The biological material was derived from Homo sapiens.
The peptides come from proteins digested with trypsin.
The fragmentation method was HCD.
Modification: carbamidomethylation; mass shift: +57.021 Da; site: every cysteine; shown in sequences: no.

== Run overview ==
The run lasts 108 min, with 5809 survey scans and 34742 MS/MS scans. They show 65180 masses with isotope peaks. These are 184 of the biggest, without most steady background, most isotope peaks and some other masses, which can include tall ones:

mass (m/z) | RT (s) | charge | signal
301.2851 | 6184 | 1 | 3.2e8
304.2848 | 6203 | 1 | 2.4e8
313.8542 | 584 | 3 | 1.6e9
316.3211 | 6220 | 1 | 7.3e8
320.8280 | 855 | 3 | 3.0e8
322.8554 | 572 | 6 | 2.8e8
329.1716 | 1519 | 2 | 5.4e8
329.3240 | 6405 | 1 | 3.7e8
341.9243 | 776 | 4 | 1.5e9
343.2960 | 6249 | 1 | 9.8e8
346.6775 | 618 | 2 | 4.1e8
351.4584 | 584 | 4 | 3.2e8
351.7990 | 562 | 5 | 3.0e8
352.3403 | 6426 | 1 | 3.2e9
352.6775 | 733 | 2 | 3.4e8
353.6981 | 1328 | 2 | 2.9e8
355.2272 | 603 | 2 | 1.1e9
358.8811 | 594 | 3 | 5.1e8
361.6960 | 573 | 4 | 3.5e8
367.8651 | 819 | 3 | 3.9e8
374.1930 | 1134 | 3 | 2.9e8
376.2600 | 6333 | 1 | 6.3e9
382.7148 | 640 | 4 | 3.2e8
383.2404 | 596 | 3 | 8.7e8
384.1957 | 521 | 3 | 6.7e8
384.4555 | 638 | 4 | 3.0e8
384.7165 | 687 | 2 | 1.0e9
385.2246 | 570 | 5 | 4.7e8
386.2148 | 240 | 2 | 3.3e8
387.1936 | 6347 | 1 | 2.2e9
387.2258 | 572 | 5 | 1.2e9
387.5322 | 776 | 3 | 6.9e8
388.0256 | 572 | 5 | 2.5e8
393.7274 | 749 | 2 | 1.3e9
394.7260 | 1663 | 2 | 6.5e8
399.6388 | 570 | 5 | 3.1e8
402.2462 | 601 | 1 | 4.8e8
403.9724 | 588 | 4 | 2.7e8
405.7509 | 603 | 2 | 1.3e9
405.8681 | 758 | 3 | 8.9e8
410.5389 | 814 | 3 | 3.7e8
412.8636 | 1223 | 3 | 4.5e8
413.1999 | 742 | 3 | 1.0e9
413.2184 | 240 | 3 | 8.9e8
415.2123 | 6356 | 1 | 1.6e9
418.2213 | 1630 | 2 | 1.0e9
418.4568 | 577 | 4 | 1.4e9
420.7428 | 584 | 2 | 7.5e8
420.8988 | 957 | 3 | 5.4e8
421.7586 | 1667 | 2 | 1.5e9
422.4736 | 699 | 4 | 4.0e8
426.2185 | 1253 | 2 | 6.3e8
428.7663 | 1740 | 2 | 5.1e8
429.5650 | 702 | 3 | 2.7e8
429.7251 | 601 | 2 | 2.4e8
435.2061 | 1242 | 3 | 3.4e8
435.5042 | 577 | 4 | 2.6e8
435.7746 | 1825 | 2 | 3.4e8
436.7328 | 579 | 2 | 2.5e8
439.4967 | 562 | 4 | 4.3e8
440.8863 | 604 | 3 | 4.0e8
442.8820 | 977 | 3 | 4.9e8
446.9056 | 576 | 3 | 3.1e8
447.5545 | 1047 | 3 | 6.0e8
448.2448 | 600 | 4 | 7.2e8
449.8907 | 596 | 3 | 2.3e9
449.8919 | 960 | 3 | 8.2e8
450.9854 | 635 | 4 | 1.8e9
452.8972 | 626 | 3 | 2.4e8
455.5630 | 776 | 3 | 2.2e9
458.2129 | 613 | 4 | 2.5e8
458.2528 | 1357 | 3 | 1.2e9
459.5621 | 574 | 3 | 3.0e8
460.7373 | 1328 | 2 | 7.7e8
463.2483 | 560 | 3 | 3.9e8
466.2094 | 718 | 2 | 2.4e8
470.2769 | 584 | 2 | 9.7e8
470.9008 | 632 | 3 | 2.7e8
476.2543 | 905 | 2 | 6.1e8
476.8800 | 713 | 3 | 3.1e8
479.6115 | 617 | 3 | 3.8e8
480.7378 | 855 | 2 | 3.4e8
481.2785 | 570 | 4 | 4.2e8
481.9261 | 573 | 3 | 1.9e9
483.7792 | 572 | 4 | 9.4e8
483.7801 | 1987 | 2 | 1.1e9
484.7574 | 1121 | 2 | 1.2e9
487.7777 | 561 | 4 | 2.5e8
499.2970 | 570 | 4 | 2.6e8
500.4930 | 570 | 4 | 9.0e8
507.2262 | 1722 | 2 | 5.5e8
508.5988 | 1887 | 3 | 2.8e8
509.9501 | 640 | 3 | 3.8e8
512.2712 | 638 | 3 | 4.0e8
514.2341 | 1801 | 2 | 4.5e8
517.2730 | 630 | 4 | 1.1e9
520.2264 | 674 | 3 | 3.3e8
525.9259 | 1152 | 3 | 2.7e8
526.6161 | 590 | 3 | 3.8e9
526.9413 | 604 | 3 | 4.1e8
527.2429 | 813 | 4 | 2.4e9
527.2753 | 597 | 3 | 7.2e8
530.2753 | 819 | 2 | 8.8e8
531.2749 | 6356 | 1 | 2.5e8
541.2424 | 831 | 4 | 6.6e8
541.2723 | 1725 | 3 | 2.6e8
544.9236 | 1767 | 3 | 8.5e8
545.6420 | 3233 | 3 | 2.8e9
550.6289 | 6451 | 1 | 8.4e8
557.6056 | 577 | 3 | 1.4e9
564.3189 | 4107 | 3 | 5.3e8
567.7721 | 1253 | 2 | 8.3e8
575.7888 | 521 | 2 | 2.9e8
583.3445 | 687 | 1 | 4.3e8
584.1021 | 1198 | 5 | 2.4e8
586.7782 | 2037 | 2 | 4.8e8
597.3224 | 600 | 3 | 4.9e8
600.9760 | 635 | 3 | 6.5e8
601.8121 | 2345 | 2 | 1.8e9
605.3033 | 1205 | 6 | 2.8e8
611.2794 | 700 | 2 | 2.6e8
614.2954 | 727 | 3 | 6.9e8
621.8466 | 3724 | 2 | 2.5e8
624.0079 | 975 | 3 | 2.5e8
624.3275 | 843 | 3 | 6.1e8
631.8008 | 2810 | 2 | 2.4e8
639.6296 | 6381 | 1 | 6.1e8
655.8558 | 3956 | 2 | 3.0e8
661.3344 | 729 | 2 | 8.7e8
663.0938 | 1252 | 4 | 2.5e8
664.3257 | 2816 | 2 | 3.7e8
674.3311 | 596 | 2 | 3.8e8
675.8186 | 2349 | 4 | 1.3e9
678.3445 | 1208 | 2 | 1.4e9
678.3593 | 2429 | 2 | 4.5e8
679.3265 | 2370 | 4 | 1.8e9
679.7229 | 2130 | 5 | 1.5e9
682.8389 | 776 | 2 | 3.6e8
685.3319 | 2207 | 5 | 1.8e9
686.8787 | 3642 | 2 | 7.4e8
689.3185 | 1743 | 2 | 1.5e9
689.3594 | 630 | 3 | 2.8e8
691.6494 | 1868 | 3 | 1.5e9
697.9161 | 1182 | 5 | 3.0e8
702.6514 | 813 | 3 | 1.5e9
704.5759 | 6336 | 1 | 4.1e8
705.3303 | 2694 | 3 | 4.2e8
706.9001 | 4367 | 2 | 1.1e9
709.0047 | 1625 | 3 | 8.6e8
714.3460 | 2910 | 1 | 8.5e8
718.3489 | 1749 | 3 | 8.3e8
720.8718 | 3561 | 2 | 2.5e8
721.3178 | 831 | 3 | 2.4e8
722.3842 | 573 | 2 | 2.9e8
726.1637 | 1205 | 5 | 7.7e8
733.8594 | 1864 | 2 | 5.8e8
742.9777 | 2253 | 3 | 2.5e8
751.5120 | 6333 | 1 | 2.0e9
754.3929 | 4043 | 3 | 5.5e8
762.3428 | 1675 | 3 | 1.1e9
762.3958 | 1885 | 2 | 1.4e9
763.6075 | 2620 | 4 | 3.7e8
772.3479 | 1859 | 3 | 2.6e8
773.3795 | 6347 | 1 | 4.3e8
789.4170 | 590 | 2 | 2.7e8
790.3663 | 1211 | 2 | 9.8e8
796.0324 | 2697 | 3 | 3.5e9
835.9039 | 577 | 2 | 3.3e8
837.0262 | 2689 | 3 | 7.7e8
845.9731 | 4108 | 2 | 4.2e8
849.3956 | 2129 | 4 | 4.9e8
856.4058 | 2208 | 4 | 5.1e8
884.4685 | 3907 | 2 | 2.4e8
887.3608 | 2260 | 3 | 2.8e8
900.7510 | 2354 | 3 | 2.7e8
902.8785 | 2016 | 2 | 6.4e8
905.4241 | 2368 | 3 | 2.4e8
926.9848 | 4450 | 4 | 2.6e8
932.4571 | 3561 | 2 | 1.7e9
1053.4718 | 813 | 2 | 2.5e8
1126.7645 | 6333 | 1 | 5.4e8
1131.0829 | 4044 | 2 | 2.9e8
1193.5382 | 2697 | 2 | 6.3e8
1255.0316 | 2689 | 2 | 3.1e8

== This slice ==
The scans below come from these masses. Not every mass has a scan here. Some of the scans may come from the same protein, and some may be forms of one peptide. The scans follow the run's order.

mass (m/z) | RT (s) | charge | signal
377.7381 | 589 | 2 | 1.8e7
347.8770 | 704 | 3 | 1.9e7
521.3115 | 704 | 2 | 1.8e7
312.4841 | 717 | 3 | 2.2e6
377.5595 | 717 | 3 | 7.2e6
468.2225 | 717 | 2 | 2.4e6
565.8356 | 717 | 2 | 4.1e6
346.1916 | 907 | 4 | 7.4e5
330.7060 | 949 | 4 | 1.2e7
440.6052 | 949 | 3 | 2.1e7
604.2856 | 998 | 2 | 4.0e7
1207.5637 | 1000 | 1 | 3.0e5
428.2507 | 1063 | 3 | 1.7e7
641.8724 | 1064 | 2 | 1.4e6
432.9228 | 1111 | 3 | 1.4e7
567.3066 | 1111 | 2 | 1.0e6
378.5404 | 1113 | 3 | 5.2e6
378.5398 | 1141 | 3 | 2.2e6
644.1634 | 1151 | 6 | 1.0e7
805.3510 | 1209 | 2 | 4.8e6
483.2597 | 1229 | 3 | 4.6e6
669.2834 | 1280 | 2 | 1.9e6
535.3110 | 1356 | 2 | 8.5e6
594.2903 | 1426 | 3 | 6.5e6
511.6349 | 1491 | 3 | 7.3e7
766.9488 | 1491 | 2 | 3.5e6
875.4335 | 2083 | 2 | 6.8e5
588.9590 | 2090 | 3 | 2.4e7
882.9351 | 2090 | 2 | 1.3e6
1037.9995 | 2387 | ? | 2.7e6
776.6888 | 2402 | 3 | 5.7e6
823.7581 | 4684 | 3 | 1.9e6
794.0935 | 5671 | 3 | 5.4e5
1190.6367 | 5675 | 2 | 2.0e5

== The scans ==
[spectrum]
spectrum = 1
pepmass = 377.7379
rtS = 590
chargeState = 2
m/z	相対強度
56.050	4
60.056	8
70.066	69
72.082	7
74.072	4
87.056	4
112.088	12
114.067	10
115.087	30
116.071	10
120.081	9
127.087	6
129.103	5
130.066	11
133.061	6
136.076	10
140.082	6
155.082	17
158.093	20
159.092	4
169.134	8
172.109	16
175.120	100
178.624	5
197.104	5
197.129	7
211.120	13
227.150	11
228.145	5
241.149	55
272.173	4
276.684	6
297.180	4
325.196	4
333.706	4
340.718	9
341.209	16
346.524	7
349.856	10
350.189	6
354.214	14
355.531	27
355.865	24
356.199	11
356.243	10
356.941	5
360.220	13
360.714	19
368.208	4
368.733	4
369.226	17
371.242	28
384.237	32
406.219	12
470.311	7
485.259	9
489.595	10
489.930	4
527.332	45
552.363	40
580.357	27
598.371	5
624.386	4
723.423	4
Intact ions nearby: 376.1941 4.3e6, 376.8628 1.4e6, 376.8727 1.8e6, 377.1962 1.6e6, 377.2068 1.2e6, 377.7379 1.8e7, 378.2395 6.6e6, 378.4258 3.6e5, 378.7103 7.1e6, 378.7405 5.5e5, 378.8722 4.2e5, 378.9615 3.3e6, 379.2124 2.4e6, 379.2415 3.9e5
Assignment: GR[Methyl]GVPVR [98%]
Source protein: KH domain-containing, RNA-binding, signal transduction-associated protein 1 (KHDRBS1, Q07666)
Marked peaks: 175.120 [y1]; 70.066 [imm. P]; 241.149 [b5++]; 527.332 [y5]; 552.363 [a6]; 384.237 [b4]; 371.242 [y3]; 580.357 [b6]; 158.093 [y1-NH3]; 369.226 [parent-NH3++]; 354.214 [y3-NH3]; 211.120 [b2-NH3]; 112.088 [imm. R-NH3]; 356.243 [a4]; 340.718 [y6-NH3++]; 169.134 [internal-VP-CO]; 197.129 [internal-VP]; 72.082 [imm. V]; 470.311 [y4]; 228.145 [b2]; 368.733 [parent-H2O++]

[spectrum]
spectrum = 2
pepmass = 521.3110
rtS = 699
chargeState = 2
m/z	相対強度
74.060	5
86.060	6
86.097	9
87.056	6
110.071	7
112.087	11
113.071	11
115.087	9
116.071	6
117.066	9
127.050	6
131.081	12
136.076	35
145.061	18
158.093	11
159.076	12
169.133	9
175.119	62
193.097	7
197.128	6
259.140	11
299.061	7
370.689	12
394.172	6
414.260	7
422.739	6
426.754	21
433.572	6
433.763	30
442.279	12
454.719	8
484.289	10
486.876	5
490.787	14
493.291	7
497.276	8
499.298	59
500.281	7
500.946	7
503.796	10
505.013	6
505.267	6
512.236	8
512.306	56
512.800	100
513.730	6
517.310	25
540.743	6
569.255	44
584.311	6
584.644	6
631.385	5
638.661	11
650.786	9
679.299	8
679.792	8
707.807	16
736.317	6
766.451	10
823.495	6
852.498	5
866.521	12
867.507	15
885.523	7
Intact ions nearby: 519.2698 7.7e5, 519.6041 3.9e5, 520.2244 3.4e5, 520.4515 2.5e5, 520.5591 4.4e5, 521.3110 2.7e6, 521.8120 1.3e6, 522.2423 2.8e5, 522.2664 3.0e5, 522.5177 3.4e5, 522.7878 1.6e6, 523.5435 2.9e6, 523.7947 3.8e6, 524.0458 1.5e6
Assignment: GTPVR[Methyl]GAITR [90%]
Source protein: KH domain-containing, RNA-binding, signal transduction-associated protein 1 (KHDRBS1, Q07666)
Marked peaks: 512.800 [parent-NH3++]; 175.119 [y1]; 499.298 [y5-H2O]; 512.306 [parent-H2O++]; 433.763 [y8-NH3++]; 517.310 [y5]; 867.507 [b9]; 159.076 [b2]; 866.521 [y8-NH3]; 131.081 [a2]; 442.279 [y8++]; 158.093 [y1-NH3]; 259.140 [y2-NH3]; 112.087 [imm. R-NH3]; 766.451 [b8]; 484.289 [y9-NH3++]; 86.097 [imm. L/I]; 169.133 [internal-PV-CO]; 500.281 [y5-NH3]; 197.128 [internal-PV]; 74.060 [imm. T]

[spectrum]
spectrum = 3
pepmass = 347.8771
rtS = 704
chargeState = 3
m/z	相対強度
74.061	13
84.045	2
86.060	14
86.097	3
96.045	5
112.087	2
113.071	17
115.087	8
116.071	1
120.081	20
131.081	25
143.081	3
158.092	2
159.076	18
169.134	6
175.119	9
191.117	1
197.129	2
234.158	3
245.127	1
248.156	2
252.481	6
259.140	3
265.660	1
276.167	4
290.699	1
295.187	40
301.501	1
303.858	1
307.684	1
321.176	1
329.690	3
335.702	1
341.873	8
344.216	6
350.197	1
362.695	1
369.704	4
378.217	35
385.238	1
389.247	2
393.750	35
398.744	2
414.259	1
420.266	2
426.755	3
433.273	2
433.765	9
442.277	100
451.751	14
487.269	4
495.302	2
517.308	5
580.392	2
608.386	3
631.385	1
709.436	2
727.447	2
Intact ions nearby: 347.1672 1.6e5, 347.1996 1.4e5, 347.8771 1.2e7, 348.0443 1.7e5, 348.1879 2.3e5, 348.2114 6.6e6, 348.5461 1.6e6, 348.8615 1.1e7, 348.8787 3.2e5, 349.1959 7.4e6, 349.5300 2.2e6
The same neutral mass as scan 2, at another charge and at about the same time. Recurring here: scan 2's b2, y1, y5 and y8++.
Assignment: GTPVR[Methyl]GAITR [99%]
Source protein: KH domain-containing, RNA-binding, signal transduction-associated protein 1 (KHDRBS1, Q07666)
Marked peaks: 442.277 [y8++]; 295.187 [y8+++]; 393.750 [y7++]; 131.081 [a2]; 159.076 [b2]; 74.061 [imm. T]; 433.765 [y8-NH3++]; 175.119 [y1]; 341.873 [parent-H2O+++]; 344.216 [y6++]; 169.134 [internal-PV-CO]; 517.308 [y5]; 276.167 [y2]; 86.097 [imm. L/I]; 259.140 [y2-NH3]; 608.386 [internal-PVR[Methyl]GAI]; 112.087 [imm. R-NH3]; 433.273 [y8-H2O++]; 197.129 [internal-PV]; 158.092 [y1-NH3]; 495.302 [internal-PVR[Methyl]GA]; 389.247 [y3]; 385.238 [y7-NH3++]; 335.702 [y6-NH3++]

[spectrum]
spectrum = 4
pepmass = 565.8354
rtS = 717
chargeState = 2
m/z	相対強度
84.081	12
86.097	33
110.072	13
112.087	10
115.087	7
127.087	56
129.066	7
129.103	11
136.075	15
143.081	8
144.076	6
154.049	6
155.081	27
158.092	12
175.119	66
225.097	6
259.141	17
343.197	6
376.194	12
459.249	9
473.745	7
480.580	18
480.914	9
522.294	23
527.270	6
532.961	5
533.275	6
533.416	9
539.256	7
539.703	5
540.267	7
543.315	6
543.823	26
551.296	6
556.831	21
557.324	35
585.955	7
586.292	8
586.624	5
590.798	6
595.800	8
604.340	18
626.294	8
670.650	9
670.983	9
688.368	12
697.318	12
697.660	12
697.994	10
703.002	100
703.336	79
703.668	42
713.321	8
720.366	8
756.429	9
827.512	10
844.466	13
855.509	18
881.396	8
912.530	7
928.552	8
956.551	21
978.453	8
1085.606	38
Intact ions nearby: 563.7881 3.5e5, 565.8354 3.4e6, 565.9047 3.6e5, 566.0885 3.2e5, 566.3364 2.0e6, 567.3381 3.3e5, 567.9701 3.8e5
Assignment: GAITR[Dimethyl]GATVTR [80%] / other [20%]
Source protein: KH domain-containing, RNA-binding, signal transduction-associated protein 1 (KHDRBS1, Q07666), if the peptide is right
Marked peaks: 175.119 [y1]; 557.324 [parent-NH3++]; 86.097 [imm. L/I]; 556.831 [parent-H2O++]; 956.551 [b10]; 604.340 [y6]; 855.509 [b9]; 259.141 [y2-NH3]; 158.092 [y1-NH3]; 112.087 [imm. R-NH3]; 827.512 [a9]; 756.429 [b8]; 928.552 [a10]; 129.066 [b2]; 343.197 [b4]

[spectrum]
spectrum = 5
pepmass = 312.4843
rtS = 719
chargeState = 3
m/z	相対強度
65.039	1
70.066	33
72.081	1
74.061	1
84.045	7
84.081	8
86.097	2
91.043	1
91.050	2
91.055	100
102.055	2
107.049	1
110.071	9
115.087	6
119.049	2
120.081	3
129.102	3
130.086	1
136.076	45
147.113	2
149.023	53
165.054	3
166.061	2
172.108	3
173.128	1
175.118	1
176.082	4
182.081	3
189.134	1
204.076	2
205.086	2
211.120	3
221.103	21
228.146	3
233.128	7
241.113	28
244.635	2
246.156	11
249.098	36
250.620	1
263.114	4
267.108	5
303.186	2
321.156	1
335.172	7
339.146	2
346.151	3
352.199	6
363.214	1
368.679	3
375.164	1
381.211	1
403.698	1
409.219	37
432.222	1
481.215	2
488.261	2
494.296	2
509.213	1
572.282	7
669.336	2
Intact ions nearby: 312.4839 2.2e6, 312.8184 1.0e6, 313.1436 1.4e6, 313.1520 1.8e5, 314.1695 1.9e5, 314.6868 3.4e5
Assignment: EHPYGR[Methyl]Y [99%]
Source protein: KH domain-containing, RNA-binding, signal transduction-associated protein 1 (KHDRBS1, Q07666) (or a close relative)
Marked peaks: 136.076 [imm. Y]; 409.219 [y3]; 249.098 [b2-H2O]; 70.066 [imm. P]; 110.071 [imm. H]; 572.282 [y4]; 84.045 [imm. E-H2O]; 335.172 [y5++]; 352.199 [y2]; 267.108 [b2]; 182.081 [y1]; 368.679 [b6-H2O++]; 346.151 [b3-H2O]; 488.261 [internal-PYGR[Methyl]]; 669.336 [y5]; 102.055 [a1]; 403.698 [y6++]; 509.213 [b4-H2O]

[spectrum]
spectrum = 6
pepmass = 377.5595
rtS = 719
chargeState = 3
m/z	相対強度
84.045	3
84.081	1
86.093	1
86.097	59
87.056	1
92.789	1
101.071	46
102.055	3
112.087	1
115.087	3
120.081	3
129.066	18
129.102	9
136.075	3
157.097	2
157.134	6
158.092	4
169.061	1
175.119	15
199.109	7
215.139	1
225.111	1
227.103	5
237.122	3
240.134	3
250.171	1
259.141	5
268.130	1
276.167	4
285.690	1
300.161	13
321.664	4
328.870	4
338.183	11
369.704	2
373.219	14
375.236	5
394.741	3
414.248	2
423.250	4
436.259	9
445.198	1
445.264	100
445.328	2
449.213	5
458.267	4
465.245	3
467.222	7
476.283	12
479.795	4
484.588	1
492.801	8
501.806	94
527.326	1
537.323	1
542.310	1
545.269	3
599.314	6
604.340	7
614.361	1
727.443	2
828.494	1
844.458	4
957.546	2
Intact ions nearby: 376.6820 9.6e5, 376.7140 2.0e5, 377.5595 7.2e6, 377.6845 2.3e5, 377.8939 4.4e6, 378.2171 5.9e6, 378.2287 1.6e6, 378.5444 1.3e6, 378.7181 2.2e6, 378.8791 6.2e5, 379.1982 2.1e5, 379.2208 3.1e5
Assignment: GAITR[Dimethyl]GATVTR [90%]
Source protein: KH domain-containing, RNA-binding, signal transduction-associated protein 1 (KHDRBS1, Q07666)
Marked peaks: 445.264 [y8++]; 501.806 [y9++]; 86.097 [imm. L/I]; 101.071 [a2]; 129.066 [b2]; 175.119 [y1]; 476.283 [y4]; 436.259 [y8-H2O++]; 492.801 [y9-H2O++]; 604.340 [y6]; 375.236 [y3]; 259.141 [y2-NH3]; 276.167 [y2]; 158.092 [y1-NH3]; 394.741 [y7++]; 414.248 [internal-TR[Dimethyl]GA]; 112.087 [imm. R-NH3]; 527.326 [b5]; 537.323 [y10++]; 215.139 [internal-IT]

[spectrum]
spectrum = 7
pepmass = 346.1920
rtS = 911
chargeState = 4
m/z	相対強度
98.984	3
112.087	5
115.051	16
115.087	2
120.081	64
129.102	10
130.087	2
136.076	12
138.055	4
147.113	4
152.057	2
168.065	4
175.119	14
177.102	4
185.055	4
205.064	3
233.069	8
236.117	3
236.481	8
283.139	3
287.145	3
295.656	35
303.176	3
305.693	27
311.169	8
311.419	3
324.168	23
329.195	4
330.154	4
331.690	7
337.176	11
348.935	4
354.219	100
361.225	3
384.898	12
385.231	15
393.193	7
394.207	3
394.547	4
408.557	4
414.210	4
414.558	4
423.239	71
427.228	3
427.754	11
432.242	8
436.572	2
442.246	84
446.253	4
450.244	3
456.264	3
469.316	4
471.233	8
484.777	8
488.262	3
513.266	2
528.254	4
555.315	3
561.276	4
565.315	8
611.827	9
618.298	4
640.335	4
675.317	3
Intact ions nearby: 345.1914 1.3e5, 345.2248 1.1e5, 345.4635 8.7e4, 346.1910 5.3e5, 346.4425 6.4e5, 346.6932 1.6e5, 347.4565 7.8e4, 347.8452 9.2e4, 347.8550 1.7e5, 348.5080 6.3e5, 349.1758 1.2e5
Assignment: GGDR[Dimethyl]GGFPPR[Dimethyl]GPR [90%]
Source protein: RNA-binding protein EWS (EWSR1, Q01844)
Marked peaks: 354.219 [y6++]; 442.246 [y12+++]; 423.239 [y11+++]; 120.081 [imm. F]; 305.693 [y5++]; 115.051 [b2]; 385.231 [y10+++ isotope]; 175.119 [y1]; 384.898 [y10+++]; 427.754 [y7++]; 471.233 [b5]; 236.481 [y6+++]; 484.777 [y9++]; 112.087 [imm. R-NH3]; 414.210 [b4]; 528.254 [b6]; 329.195 [y3]; 446.253 [internal-R[Dimethyl]GGF]; 456.264 [y8++]; 236.117 [b5++]; 675.317 [b7]

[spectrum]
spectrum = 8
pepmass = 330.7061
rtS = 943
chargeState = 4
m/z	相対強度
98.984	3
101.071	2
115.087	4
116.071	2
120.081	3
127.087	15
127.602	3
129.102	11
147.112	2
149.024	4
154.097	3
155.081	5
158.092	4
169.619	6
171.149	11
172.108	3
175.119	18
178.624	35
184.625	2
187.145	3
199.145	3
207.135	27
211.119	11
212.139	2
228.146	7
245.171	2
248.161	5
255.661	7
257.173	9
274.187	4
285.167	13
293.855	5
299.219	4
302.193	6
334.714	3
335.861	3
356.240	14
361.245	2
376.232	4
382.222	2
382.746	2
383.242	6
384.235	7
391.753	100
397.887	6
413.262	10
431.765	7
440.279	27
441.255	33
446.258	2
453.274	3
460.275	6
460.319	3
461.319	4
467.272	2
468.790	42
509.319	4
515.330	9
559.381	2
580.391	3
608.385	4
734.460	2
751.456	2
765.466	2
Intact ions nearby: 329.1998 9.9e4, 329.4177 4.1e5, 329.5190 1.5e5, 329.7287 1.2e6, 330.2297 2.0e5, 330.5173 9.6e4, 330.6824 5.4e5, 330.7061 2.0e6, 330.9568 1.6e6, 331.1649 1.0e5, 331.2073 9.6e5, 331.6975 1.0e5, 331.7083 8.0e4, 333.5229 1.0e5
Assignment: GR[Methyl]GVGPPR[Methyl]GALVR [90%]
Source protein: KH domain-containing, RNA-binding, signal transduction-associated protein 1 (KHDRBS1, Q07666)
Marked peaks: 391.753 [y7++]; 468.790 [y9++]; 441.255 [b5]; 440.279 [y8++]; 175.119 [y1]; 127.087 [internal-GP-CO]; 356.240 [a4]; 285.167 [b3]; 211.119 [b2-NH3]; 413.262 [a5]; 515.330 [y5]; 257.173 [a3]; 431.765 [y8-NH3++]; 228.146 [b2]; 384.235 [b4]; 383.242 [y7-NH3++]; 460.275 [y9-NH3++]; 155.081 [internal-GP]; 293.855 [y8+++]; 274.187 [y2]; 509.319 [internal-PR[Methyl]GAL]; 158.092 [y1-NH3]; 608.385 [internal-PR[Methyl]GALV]; 334.714 [y6-NH3++]; 467.272 [b10++]; 765.466 [y7-NH3]

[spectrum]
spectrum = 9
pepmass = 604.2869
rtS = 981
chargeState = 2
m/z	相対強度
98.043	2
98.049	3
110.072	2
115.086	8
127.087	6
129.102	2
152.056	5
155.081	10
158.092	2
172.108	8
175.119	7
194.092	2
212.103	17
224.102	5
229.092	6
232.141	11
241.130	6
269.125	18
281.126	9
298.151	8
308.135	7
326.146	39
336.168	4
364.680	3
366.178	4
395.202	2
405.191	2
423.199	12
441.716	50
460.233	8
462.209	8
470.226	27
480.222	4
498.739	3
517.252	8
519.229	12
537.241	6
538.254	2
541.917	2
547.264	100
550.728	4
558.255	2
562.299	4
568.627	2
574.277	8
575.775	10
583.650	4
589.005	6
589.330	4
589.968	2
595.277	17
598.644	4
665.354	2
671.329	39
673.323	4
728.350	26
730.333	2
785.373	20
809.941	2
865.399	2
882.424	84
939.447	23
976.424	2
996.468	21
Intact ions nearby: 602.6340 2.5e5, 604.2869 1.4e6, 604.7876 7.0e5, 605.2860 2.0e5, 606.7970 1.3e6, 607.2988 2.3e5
Assignment: GGPGGPGGPGGPMGR [99%]
Source protein: RNA-binding protein EWS (EWSR1, Q01844)
Marked peaks: 547.264 [y13++]; 882.424 [y10]; 441.716 [y10++]; 326.146 [b5]; 671.329 [y7]; 470.226 [y11++]; 728.350 [y8]; 939.447 [y11]; 996.468 [y12]; 785.373 [y9]; 269.125 [b4]; 595.277 [parent-H2O++]; 212.103 [b3]; 423.199 [b6]; 519.229 [b8-H2O]; 232.141 [y2]; 155.081 [internal-GP]; 575.775 [y14++]; 462.209 [b7-H2O]; 517.252 [y5]; 460.233 [y4]; 574.277 [y6]; 298.151 [a5]; 175.119 [y1]; 308.135 [b5-H2O]; 537.241 [b8]; 241.130 [a4]; 127.087 [internal-GP-CO]; 480.222 [b7]; 366.178 [internal-PGGPG]; 336.168 [y7++]; 364.680 [y8++]; 498.739 [y12++]; 405.191 [b6-H2O]; 865.399 [y10-NH3]; 158.092 [y1-NH3]; 976.424 [b13]; 730.333 [b11-H2O]; 395.202 [a6]; 194.092 [b3-H2O]

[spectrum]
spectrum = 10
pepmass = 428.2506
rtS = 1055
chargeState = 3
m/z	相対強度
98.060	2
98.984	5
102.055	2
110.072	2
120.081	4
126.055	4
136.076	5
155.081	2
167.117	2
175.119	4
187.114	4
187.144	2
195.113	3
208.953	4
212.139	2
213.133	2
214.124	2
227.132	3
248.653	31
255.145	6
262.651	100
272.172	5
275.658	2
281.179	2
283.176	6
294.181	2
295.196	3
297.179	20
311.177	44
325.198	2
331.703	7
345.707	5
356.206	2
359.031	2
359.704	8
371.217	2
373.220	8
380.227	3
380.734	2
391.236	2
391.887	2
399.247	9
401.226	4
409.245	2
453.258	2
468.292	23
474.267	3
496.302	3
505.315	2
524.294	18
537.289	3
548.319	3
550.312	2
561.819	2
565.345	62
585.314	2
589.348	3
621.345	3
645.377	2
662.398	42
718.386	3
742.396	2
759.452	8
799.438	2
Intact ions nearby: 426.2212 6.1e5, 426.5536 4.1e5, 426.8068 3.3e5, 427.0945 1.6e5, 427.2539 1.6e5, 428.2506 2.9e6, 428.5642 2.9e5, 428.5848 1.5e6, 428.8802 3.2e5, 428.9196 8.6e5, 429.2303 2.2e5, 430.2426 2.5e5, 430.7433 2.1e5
Assignment: GR[Methyl]GAAPPPPPVPR [99%]
Source protein: KH domain-containing, RNA-binding, signal transduction-associated protein 1 (KHDRBS1, Q07666)
Marked peaks: 262.651 [b6++]; 565.345 [y5]; 311.177 [b7++]; 662.398 [y6]; 468.292 [y4]; 524.294 [b6]; 759.452 [y7]; 359.704 [b8++]; 331.703 [y6++]; 283.176 [y5++]; 255.145 [y2-NH3]; 272.172 [y2]; 175.119 [y1]; 548.319 [y5-NH3]; 621.345 [b7]; 380.227 [y7++]; 195.113 [internal-PP]; 496.302 [a6]; 645.377 [y6-NH3]; 294.181 [internal-PPV]; 356.206 [b4]; 214.124 [b5++]; 409.245 [y12+++]; 391.236 [internal-PPPV]; 167.117 [internal-PP-CO]

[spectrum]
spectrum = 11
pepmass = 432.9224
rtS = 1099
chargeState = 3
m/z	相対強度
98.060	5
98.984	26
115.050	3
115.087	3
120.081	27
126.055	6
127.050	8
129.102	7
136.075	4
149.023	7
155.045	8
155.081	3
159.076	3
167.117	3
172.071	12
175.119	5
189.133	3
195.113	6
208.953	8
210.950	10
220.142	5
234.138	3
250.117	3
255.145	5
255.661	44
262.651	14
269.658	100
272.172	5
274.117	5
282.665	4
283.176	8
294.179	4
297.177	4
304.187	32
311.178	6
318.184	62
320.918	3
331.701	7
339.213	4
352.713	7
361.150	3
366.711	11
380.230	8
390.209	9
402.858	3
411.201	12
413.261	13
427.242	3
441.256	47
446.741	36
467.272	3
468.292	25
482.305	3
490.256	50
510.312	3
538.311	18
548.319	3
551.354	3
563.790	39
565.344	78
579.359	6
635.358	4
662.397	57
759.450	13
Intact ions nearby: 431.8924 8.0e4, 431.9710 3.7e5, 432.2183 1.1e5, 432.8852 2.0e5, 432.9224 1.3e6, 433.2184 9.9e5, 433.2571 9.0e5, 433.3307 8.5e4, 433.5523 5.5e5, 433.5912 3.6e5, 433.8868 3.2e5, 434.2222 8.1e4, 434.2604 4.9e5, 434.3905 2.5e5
Relative to scan 10, this peptide measures about 14.02 Da heavier. The peaks in common include that scan's y2, y4, y5, y5++, y6, y6++, y7 and y7++. Moved by the same mass, divided by the ion's charge: scan 10's b6 to 538.311, b6++ to 269.658, b7 to 635.358, b7++ to 318.184, b8++ to 366.711.
Assignment: GR[Dimethyl]GAAPPPPPVPR [80%] / other [20%]
Source protein: KH domain-containing, RNA-binding, signal transduction-associated protein 1 (KHDRBS1, Q07666), if the peptide is right
Marked peaks: 269.658 [b6++]; 565.344 [y5]; 318.184 [b7++]; 662.397 [y6]; 441.256 [b5]; 468.292 [y4]; 538.311 [b6]; 413.261 [a5]; 759.450 [y7]; 366.711 [b8++]; 283.176 [y5++]; 380.230 [y7++]; 331.701 [y6++]; 195.113 [internal-PP]; 255.145 [y2-NH3]; 272.172 [y2]; 175.119 [y1]; 294.179 [internal-PPV]; 635.358 [b7]; 167.117 [internal-PP-CO]; 427.242 [parent-NH3+++]; 548.319 [y5-NH3]; 510.312 [a6]

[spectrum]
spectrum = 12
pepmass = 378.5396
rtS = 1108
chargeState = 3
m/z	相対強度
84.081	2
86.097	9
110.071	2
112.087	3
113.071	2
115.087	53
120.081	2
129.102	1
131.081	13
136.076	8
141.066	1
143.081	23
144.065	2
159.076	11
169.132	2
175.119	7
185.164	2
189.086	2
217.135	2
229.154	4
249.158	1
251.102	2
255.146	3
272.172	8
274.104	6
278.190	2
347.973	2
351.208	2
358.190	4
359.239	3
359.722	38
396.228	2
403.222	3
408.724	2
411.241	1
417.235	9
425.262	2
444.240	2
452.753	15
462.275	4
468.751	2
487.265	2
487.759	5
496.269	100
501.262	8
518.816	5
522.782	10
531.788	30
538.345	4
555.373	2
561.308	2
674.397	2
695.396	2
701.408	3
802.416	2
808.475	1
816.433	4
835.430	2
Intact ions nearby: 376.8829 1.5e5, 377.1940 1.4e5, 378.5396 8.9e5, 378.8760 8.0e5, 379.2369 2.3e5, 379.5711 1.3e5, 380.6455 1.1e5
Assignment: AASADYLR[Methyl]PR [99%]
Source protein: Eukaryotic translation initiation factor 4E transporter (EIF4ENIF1, Q9NRA8)
Marked peaks: 496.269 [y8++]; 115.087 [a2]; 359.722 [y5++]; 531.788 [y9++]; 143.081 [b2]; 452.753 [y7++]; 131.081 [internal-AS-CO]; 159.076 [internal-AS]; 522.782 [y9-H2O++]; 417.235 [y6++]; 86.097 [imm. L/I]; 136.076 [imm. Y]; 272.172 [y2]; 175.119 [y1]; 274.104 [internal-SAD]; 487.759 [y8-NH3++]; 816.433 [y6-NH3]; 538.345 [y4-NH3]; 255.146 [y2-NH3]; 701.408 [y5-NH3]; 112.087 [imm. R-NH3]; 408.724 [y6-NH3++]; 487.265 [y8-H2O++]; 425.262 [y3-NH3]; 555.373 [y4]; 444.240 [y7-NH3++]; 351.208 [y5-NH3++]; 278.190 [y4++]; 141.066 [internal-AS-H2O]

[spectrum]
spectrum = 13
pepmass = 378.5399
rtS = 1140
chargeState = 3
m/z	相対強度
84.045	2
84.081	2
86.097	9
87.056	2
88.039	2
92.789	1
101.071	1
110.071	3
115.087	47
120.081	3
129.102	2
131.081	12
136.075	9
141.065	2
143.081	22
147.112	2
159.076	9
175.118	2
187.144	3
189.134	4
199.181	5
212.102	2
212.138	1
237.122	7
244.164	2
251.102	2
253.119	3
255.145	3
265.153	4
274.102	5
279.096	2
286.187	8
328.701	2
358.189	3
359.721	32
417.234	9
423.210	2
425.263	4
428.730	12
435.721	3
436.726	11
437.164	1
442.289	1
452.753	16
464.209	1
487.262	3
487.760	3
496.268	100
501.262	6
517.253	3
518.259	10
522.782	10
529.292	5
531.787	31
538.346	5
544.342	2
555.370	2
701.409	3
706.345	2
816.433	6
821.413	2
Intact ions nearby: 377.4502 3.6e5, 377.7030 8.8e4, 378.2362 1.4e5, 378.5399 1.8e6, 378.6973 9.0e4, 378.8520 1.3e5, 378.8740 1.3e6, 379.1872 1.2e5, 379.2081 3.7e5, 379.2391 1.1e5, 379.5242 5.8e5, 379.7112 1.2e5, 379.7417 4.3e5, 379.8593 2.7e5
Same precursor as scan 12. The peaks in common include scan 12's b2, y1, y4, y5++, y6++, y7++, y8++ and y9++.
Assignment: AASADYLR[Methyl]PR [60%] / AASADYLRPR[Methyl] [35%]
The site of the modification is ambiguous.
Source protein: Eukaryotic translation initiation factor 4E transporter (EIF4ENIF1, Q9NRA8)
Marked peaks under the best match: 496.268 [y8++]; 115.087 [a2]; 359.721 [y5++]; 531.787 [y9++]; 143.081 [b2]; 452.753 [y7++]; 131.081 [internal-AS-CO]; 522.782 [y9-H2O++]; 159.076 [internal-AS]; 86.097 [imm. L/I]; 136.075 [imm. Y]; 417.234 [y6++]; 816.433 [y6-NH3]; 538.346 [y4-NH3]; 274.102 [internal-SAD]; 425.263 [y3-NH3]; 701.409 [y5-NH3]; 255.145 [y2-NH3]; 487.760 [y8-NH3++]; 487.262 [y8-H2O++]; 212.102 [b3-H2O]; 175.118 [y1]; 251.102 [internal-DY-CO]; 88.039 [imm. D]; 141.065 [internal-AS-H2O]; 423.210 [b8-NH3++]; 279.096 [internal-DY]; 555.370 [y4]; 437.164 [internal-SADY]; 442.289 [y3]

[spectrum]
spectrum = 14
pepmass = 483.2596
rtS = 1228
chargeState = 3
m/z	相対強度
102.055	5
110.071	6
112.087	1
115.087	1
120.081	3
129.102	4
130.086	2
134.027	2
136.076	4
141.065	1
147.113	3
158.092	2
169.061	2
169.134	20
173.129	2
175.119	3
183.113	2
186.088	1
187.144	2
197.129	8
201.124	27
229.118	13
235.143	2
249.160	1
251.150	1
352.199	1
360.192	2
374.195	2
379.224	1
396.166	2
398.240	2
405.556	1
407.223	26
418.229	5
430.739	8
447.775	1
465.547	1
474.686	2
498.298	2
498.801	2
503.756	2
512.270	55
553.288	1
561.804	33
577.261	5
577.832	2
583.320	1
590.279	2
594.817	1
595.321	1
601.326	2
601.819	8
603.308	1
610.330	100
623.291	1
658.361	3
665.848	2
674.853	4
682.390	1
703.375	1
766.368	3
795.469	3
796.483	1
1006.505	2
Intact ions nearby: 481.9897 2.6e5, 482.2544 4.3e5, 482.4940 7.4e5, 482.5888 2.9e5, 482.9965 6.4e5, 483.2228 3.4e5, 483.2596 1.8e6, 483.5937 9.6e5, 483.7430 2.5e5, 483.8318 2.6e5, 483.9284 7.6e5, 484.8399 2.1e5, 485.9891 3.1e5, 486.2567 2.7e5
Assignment: VEPVYLR[Methyl]GGGGSSR [99%]
Source protein: Putative RNA-binding protein 15B (RBM15B, Q8NDT2)
Marked peaks: 610.330 [y12++]; 512.270 [y10++]; 561.804 [y11++]; 201.124 [a2]; 407.223 [y12+++]; 169.134 [internal-PV-CO]; 229.118 [b2]; 601.819 [y12-NH3++]; 197.129 [internal-PV]; 430.739 [y9++]; 102.055 [imm. E]; 674.853 [y13++]; 136.076 [imm. Y]; 175.119 [y1]; 360.192 [internal-PVY]; 601.326 [y12-H2O++]; 665.848 [y13-H2O++]; 503.756 [y10-NH3++]; 374.195 [y8++]; 158.092 [y1-NH3]; 1006.505 [y10-NH3]; 553.288 [y11-NH3++]; 112.087 [imm. R-NH3]

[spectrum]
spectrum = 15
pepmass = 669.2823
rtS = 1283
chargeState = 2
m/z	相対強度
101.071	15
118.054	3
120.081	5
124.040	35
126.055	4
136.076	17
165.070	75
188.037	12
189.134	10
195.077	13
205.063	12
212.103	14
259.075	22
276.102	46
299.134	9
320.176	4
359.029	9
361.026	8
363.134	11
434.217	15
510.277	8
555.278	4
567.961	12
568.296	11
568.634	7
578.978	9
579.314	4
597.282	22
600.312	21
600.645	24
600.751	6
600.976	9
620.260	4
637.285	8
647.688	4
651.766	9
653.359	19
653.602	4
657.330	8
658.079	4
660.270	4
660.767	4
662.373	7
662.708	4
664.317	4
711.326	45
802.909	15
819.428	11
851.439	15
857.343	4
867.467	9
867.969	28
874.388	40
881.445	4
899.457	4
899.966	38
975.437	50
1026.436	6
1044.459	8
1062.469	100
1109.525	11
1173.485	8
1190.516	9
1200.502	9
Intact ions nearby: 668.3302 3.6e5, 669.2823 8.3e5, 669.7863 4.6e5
Assignment: M[Oxidation]QSTYNYNMR[Methyl] [99%]
Source protein: Double-stranded RNA-binding protein Staufen homolog 1 (STAU1, O95793)
Marked peaks: 1062.469 [y8]; 975.437 [y7]; 276.102 [b2]; 711.326 [y5]; 874.388 [y6]; 597.282 [y4]; 259.075 [b2-NH3]; 136.076 [imm. Y]; 434.217 [y3]; 101.071 [imm. Q]; 212.103 [b2-CH4SO]; 363.134 [b3]; 189.134 [y1]; 299.134 [b3-CH4SO]; 637.285 [parent-CH4SO++]; 1044.459 [y8-H2O]; 320.176 [y2]; 660.767 [parent-NH3++]

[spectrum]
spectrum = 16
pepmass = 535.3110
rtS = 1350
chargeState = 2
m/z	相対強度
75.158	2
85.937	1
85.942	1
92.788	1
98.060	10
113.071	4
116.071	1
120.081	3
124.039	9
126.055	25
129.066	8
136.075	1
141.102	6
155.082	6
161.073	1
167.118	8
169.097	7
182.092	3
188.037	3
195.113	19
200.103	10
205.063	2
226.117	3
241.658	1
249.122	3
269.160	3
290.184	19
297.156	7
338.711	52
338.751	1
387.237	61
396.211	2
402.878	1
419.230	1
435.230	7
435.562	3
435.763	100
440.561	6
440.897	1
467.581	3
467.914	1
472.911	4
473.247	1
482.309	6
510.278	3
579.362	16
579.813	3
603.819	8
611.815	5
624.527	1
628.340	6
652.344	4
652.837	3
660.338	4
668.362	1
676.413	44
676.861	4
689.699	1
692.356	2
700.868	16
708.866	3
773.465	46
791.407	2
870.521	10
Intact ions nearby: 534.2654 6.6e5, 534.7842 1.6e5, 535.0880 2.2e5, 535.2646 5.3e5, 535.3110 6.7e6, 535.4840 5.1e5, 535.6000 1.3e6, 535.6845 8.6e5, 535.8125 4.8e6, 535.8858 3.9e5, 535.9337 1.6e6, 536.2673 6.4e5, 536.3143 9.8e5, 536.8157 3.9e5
Assignment: GAAPPPPPVPR[Methyl] [99%]
Source protein: KH domain-containing, RNA-binding, signal transduction-associated protein 1 (KHDRBS1, Q07666)
Marked peaks: 435.763 [y8++]; 387.237 [y7++]; 338.711 [y6++]; 773.465 [y7]; 676.413 [y6]; 290.184 [y5++]; 195.113 [internal-PP]; 579.362 [y5]; 200.103 [b3]; 870.521 [y8]; 167.118 [internal-PP-CO]; 129.066 [b2]; 297.156 [b4]; 169.097 [internal-AP]; 141.102 [internal-AP-CO]; 482.309 [y4]; 269.160 [y2-NH3]; 182.092 [b3-H2O]; 473.247 [b6-H2O]

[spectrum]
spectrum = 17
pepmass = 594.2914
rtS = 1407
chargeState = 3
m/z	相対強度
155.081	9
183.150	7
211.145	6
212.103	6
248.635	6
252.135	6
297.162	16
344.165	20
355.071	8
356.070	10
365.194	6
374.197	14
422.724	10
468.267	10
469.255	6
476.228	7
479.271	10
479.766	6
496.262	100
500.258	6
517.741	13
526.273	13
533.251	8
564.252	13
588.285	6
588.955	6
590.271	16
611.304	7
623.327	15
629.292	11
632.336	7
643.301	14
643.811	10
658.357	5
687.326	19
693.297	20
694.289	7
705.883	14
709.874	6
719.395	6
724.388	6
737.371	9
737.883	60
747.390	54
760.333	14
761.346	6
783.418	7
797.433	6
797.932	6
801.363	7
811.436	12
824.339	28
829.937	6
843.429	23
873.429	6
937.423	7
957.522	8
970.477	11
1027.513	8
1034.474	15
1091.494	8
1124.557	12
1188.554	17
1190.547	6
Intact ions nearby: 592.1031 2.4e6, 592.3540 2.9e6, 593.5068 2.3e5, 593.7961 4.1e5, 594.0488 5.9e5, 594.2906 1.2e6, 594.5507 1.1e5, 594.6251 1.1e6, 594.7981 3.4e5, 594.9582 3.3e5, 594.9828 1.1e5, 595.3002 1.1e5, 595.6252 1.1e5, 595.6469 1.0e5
Assignment: R[Methyl]GGPGGPPGPLMEQM[Oxidation]GGR [90%]
Source protein: RNA-binding protein EWS (EWSR1, Q01844)
Marked peaks: 496.262 [b6]; 747.390 [b9]; 824.339 [y7]; 693.297 [y6]; 1188.554 [y11]; 297.162 [b7++]; 1034.474 [y9]; 374.197 [b9++]; 643.301 [y12++]; 517.741 [y9++]; 564.252 [y5]; 1124.557 [y11-CH4SO]; 970.477 [y9-CH4SO]; 468.267 [a6]; 422.724 [b10++]; 479.271 [b11++]; 155.081 [internal-GP]; 957.522 [b11]; 1091.494 [y10]; 937.423 [y8]; 611.304 [y12-CH4SO++]; 183.150 [internal-PL-CO]; 365.194 [b4-NH3]; 248.635 [b6++]; 212.103 [internal-GGP]; 211.145 [internal-PL]; 719.395 [a9]; 252.135 [internal-GPP]; 500.258 [y5-CH4SO]; 588.285 [parent-H2O+++]; 873.429 [y8-CH4SO]

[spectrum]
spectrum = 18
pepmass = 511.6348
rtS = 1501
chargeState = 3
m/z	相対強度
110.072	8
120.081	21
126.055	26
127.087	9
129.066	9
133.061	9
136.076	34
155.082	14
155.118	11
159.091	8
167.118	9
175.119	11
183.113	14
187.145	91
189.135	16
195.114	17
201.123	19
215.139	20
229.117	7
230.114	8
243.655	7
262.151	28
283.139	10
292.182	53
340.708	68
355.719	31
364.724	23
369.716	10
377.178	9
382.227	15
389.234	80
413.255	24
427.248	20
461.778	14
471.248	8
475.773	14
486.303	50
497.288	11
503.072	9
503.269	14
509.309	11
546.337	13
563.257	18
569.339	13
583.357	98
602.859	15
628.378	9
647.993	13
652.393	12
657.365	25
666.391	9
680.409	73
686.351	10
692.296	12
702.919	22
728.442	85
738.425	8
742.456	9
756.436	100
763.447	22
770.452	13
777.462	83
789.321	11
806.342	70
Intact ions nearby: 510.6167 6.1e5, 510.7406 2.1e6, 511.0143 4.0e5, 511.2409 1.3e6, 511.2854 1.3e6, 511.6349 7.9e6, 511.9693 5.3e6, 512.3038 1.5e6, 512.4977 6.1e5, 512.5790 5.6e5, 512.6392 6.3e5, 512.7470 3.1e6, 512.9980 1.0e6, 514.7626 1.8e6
Assignment: GATVTR[Methyl]GVPPPPTVR[Methyl] [85%] / other [15%]
Source protein: KH domain-containing, RNA-binding, signal transduction-associated protein 1 (KHDRBS1, Q07666)
Marked peaks: 756.436 [b8]; 583.357 [y5]; 728.442 [a8]; 777.462 [y7]; 389.234 [y7++]; 680.409 [y6]; 340.708 [y6++]; 292.182 [y5++]; 486.303 [y4]; 657.365 [b7]; 702.919 [y13++]; 427.248 [b9++]; 201.123 [internal-TV]; 195.114 [internal-PP]; 189.135 [y1]; 602.859 [y11++]; 475.773 [b10++]; 183.113 [internal-TV-H2O]; 652.393 [y12++]; 369.716 [b8-H2O++]; 129.066 [b2]; 167.118 [internal-PP-CO]; 230.114 [b3]; 243.655 [y4++]

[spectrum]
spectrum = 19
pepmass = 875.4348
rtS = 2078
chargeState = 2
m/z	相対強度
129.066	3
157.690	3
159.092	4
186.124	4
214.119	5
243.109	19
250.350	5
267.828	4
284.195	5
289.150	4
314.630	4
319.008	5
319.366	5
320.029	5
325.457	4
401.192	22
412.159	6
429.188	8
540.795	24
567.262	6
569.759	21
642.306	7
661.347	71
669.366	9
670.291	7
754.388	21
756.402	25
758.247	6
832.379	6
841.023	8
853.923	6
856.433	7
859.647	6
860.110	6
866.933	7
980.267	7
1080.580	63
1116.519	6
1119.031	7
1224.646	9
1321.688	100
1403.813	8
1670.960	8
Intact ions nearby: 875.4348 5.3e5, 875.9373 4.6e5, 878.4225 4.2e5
Assignment: AGNWPGSPQVSGPSPAAR[Methyl] [90%]
Source protein: Mediator of RNA polymerase II transcription subunit 14 (MED14, O60244)
Marked peaks: 1321.688 [y14]; 661.347 [y14++]; 1080.580 [y11]; 756.402 [y8]; 540.795 [y11++]; 401.192 [a4]; 754.388 [y15++]; 243.109 [b3]; 1224.646 [y13]; 669.366 [y7]; 429.188 [b4]; 670.291 [b7]; 866.933 [parent-NH3++]; 412.159 [b4-NH3]; 159.092 [imm. W]; 129.066 [b2]

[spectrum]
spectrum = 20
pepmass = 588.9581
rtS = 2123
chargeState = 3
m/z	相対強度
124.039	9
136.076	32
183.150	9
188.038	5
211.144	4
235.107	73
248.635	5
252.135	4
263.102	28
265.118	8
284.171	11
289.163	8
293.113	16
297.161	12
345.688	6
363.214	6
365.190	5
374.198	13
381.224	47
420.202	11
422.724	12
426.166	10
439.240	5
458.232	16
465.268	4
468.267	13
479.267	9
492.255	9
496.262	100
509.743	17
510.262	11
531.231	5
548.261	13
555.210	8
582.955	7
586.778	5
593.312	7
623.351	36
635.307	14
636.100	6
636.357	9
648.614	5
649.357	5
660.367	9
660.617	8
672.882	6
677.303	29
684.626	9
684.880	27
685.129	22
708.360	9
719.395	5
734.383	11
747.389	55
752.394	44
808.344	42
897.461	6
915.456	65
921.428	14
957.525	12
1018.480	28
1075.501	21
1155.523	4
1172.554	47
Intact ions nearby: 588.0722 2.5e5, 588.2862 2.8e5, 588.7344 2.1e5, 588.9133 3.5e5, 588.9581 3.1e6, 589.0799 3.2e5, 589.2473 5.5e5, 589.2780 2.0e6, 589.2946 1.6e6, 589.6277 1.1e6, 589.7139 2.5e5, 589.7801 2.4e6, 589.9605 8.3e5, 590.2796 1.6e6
Compared with scan 17, this peptide measures about 16.00 Da lighter. Recurring here: that scan's b6, b6++, b7++, b9, b9++, b10++, b11 and b11++. Shifted by that mass: that scan's y5 to 548.261, y6 to 677.303, y7 to 808.344, y8 to 921.428, y9 to 1018.480.
Assignment: R[Methyl]GGPGGPPGPLMEQMGGR [99%]
Source protein: RNA-binding protein EWS (EWSR1, Q01844)
Marked peaks: 496.262 [b6]; 747.389 [b9]; 1172.554 [y11]; 808.344 [y7]; 677.303 [y6]; 1018.480 [y9]; 1075.501 [y10]; 509.743 [y9++]; 921.428 [y8]; 635.307 [y12++]; 374.198 [b9++]; 548.261 [y5]; 468.267 [a6]; 297.161 [b7++]; 422.724 [b10++]; 957.525 [b11]; 420.202 [y4]; 479.267 [b11++]; 183.150 [internal-PL-CO]; 289.163 [y3]; 582.955 [parent-H2O+++]; 593.312 [b7]; 345.688 [b8++]; 248.635 [b6++]; 719.395 [a9]; 365.190 [b4-NH3]; 439.240 [b5]; 531.231 [y5-NH3]; 586.778 [y11++]; 1155.523 [y11-NH3]; 211.144 [internal-PL]; 252.135 [internal-GPP]

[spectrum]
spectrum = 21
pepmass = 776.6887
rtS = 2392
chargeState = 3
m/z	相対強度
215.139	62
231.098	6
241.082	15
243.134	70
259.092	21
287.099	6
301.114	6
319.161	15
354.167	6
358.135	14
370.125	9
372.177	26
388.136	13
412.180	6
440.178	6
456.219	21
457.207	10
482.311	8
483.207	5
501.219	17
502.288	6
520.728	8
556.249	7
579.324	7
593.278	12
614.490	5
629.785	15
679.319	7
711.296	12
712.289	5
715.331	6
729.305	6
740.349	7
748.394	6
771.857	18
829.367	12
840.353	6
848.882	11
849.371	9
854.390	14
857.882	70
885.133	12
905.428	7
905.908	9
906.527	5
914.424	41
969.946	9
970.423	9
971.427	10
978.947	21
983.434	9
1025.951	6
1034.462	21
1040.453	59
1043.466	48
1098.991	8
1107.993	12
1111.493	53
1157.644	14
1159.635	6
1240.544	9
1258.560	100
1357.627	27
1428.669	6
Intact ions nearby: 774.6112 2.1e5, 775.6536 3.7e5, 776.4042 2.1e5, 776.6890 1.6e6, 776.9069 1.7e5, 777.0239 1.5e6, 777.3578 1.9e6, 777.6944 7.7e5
Assignment: IEEELGDNAVFAGENFHHGDK [99%]
Source protein: Enolase 1 (ENO1, P00924, Saccharomyces cerevisiae), a common contaminant
Marked peaks: 1258.560 [y11]; 243.134 [b2]; 857.882 [y16++]; 215.139 [a2]; 1040.453 [y9]; 1111.493 [y10]; 1043.466 [y19++]; 914.424 [y17++]; 1357.627 [y12]; 372.177 [b3]; 259.092 [internal-EE]; 1034.462 [y19-H2O++]; 456.219 [y4]; 978.947 [y18++]; 771.857 [y14++]; 501.219 [b4]; 319.161 [y3]; 241.082 [internal-EE-H2O]; 629.785 [y11++]; 358.135 [internal-GDNA]; 854.390 [y7]; 388.136 [internal-EEE]; 829.367 [y15++]; 1107.993 [y20++]; 593.278 [y5]; 848.882 [y16-H2O++]; 971.427 [b9]; 370.125 [internal-EEE-H2O]; 905.908 [y17-NH3++]; 1240.544 [y11-H2O]; 849.371 [y16-NH3++]; 983.434 [y8]; 969.946 [y18-H2O++]; 970.423 [y18-NH3++]; 520.728 [y9++]; 1098.991 [y20-H2O++]; 679.319 [y12++]; 740.349 [y6]; 556.249 [y10++]; 231.098 [internal-EE-CO]; 287.099 [internal-GDN]; 1428.669 [y13]; 301.114 [internal-DNA]; 354.167 [b3-H2O]; 483.207 [b4-H2O]

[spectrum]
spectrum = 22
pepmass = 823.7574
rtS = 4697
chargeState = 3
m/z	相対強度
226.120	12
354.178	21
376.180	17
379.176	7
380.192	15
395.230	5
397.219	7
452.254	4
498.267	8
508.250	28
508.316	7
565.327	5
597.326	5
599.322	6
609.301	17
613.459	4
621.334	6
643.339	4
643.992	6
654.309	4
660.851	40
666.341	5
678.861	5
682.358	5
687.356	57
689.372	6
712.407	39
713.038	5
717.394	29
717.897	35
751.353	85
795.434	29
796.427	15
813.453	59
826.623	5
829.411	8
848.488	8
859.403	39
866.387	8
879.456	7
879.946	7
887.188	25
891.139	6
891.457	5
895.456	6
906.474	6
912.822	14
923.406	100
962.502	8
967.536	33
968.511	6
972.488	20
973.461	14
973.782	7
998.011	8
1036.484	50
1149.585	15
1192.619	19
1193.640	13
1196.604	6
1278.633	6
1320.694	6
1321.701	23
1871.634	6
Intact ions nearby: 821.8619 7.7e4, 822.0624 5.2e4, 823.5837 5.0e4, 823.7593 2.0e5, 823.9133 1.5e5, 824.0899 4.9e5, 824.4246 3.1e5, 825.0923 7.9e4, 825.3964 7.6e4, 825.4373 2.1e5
Assignment: IPSPIGFTPGPQQLLGDPFQGM[Oxidation]R [98%]
Source protein: Eukaryotic translation initiation factor 4E transporter (EIF4ENIF1, Q9NRA8)
Marked peaks: 923.406 [y8]; 751.353 [y6]; 813.453 [b8]; 687.356 [y6-CH4SO]; 1036.484 [y9]; 859.403 [y8-CH4SO]; 712.407 [b7]; 967.536 [b10]; 795.434 [b8-H2O]; 508.250 [internal-PGPQQ]; 354.178 [internal-PQQ]; 972.488 [y18-H2O++]; 1192.619 [b12]; 376.180 [y6++]; 380.192 [internal-PGPQ]; 1149.585 [y10]; 226.120 [internal-PQ]; 866.387 [y7]; 379.176 [y3]; 508.316 [b5]; 1320.694 [b13]; 599.322 [internal-PSPIGF]; 621.334 [internal-PGPQQL]; 395.230 [b4]; 565.327 [b6]; 654.309 [y5]; 452.254 [internal-PSPIG]

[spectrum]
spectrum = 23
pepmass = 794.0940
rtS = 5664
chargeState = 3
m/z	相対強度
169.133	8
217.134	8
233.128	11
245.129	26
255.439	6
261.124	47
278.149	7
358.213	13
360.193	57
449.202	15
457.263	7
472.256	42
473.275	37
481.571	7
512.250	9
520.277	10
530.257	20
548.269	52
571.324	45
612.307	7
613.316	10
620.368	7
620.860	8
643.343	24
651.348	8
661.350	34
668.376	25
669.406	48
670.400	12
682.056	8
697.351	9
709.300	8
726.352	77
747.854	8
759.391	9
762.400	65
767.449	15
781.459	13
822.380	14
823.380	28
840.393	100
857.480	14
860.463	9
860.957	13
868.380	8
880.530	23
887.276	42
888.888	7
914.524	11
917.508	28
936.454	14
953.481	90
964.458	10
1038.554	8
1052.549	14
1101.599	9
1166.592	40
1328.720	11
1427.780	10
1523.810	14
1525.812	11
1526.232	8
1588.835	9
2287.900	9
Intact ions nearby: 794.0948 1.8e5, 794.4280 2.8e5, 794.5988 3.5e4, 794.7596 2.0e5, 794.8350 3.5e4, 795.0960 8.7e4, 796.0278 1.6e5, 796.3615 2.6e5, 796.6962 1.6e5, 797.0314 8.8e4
Assignment: TSPYVLPVPFLNVLNGGSHAGGAL [90%]
Source protein: Enolase 1 (ENO1, P00924, Saccharomyces cerevisiae), a common contaminant
Marked peaks: 840.393 [y10]; 953.481 [y11]; 726.352 [y9]; 762.400 [y16++]; 360.193 [internal-PYV]; 548.269 [b5]; 261.124 [internal-PY]; 571.324 [internal-PFLNV]; 472.256 [internal-PFLN]; 1166.592 [y13]; 473.275 [internal-PYVL]; 661.350 [b6]; 823.380 [y10-NH3]; 245.129 [internal-PF]; 668.376 [internal-PVPFLN]; 643.343 [b6-H2O]; 530.257 [b5-H2O]; 449.202 [b4]; 1052.549 [y12]; 1523.810 [y16]; 822.380 [y10-H2O]; 857.480 [b8]; 936.454 [y11-NH3]; 860.957 [y18++ isotope]; 358.213 [internal-PFL]; 1328.720 [b12]; 233.128 [internal-PY-CO]; 1427.780 [b13]; 520.277 [a5]; 1101.599 [b10]; 860.463 [y18++]; 217.134 [internal-PF-CO]; 612.307 [y7]

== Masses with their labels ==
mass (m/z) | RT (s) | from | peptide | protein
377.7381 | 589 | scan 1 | GR[Methyl]GVPVR | KHDRBS1
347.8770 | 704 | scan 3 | GTPVR[Methyl]GAITR | KHDRBS1
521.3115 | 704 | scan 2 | GTPVR[Methyl]GAITR | KHDRBS1
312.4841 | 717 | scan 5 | EHPYGR[Methyl]Y | KHDRBS1 (or a close relative)
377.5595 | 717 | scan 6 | GAITR[Dimethyl]GATVTR | KHDRBS1
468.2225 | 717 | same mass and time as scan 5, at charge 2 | EHPYGR[Methyl]Y | KHDRBS1 (or a close relative)
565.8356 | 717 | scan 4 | GAITR[Dimethyl]GATVTR (uncertain) | KHDRBS1, if the peptide is right
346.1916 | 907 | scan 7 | GGDR[Dimethyl]GGFPPR[Dimethyl]GPR | EWSR1
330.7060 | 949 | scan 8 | GR[Methyl]GVGPPR[Methyl]GALVR | KHDRBS1
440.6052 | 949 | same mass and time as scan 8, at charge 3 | GR[Methyl]GVGPPR[Methyl]GALVR | KHDRBS1
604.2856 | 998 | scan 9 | GGPGGPGGPGGPMGR | EWSR1
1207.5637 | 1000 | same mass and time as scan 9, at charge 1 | GGPGGPGGPGGPMGR | EWSR1
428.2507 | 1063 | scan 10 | GR[Methyl]GAAPPPPPVPR | KHDRBS1
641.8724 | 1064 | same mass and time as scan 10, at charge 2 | GR[Methyl]GAAPPPPPVPR | KHDRBS1
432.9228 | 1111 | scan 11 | GR[Dimethyl]GAAPPPPPVPR (uncertain) | KHDRBS1, if the peptide is right
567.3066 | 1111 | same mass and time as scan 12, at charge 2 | AASADYLR[Methyl]PR | EIF4ENIF1
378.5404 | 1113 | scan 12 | AASADYLR[Methyl]PR | EIF4ENIF1
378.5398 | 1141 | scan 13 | AASADYLR[Methyl]PR (site uncertain) | EIF4ENIF1
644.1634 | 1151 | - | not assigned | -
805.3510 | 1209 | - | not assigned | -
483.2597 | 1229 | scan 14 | VEPVYLR[Methyl]GGGGSSR | RBM15B
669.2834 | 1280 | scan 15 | M[Oxidation]QSTYNYNMR[Methyl] | STAU1
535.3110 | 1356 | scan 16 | GAAPPPPPVPR[Methyl] | KHDRBS1
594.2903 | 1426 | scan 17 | R[Methyl]GGPGGPPGPLMEQM[Oxidation]GGR | EWSR1
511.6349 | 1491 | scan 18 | GATVTR[Methyl]GVPPPPTVR[Methyl] | KHDRBS1
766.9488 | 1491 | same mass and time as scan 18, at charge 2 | GATVTR[Methyl]GVPPPPTVR[Methyl] | KHDRBS1
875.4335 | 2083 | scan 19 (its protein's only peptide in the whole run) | AGNWPGSPQVSGPSPAAR[Methyl] | MED14 (rests on one peptide)
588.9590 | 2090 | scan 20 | R[Methyl]GGPGGPPGPLMEQMGGR | EWSR1
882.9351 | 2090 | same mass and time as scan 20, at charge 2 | R[Methyl]GGPGGPPGPLMEQMGGR | EWSR1
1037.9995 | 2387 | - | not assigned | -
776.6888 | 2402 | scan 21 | IEEELGDNAVFAGENFHHGDK | ENO1 of Saccharomyces cerevisiae, a contaminant
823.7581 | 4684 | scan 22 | IPSPIGFTPGPQQLLGDPFQGM[Oxidation]R | EIF4ENIF1
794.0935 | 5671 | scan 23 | TSPYVLPVPFLNVLNGGSHAGGAL | ENO1 of Saccharomyces cerevisiae, a contaminant
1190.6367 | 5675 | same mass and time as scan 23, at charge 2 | TSPYVLPVPFLNVLNGGSHAGGAL | ENO1 of Saccharomyces cerevisiae, a contaminant

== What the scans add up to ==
- Scans 1, 2, 3, 5, 6, 8, 10, 16 and 18: 8 peptides of KH domain-containing, RNA-binding, signal transduction-associated protein 1 (KHDRBS1, Q07666). These scans cover residues 283-340 and 437-443 of its 443 residues. 1 of the peptides could also come from a close relative. Scans 4 and 11 may belong here too.
- Scans 7, 9, 17 and 20: 3 peptides of RNA-binding protein EWS (EWSR1, Q01844). These scans cover residues 472-486, 491-503 and 615-632 of its 656 residues.
- Scans 12, 13 and 22: 2 peptides of Eukaryotic translation initiation factor 4E transporter (EIF4ENIF1, Q9NRA8). These scans cover residues 575-607 of its 985 residues.
- Scans 21 and 23: 2 peptides of Enolase 1 (ENO1, P00924, Saccharomyces cerevisiae), a common contaminant. These scans cover residues 142-165 and 416-436 of its 437 residues.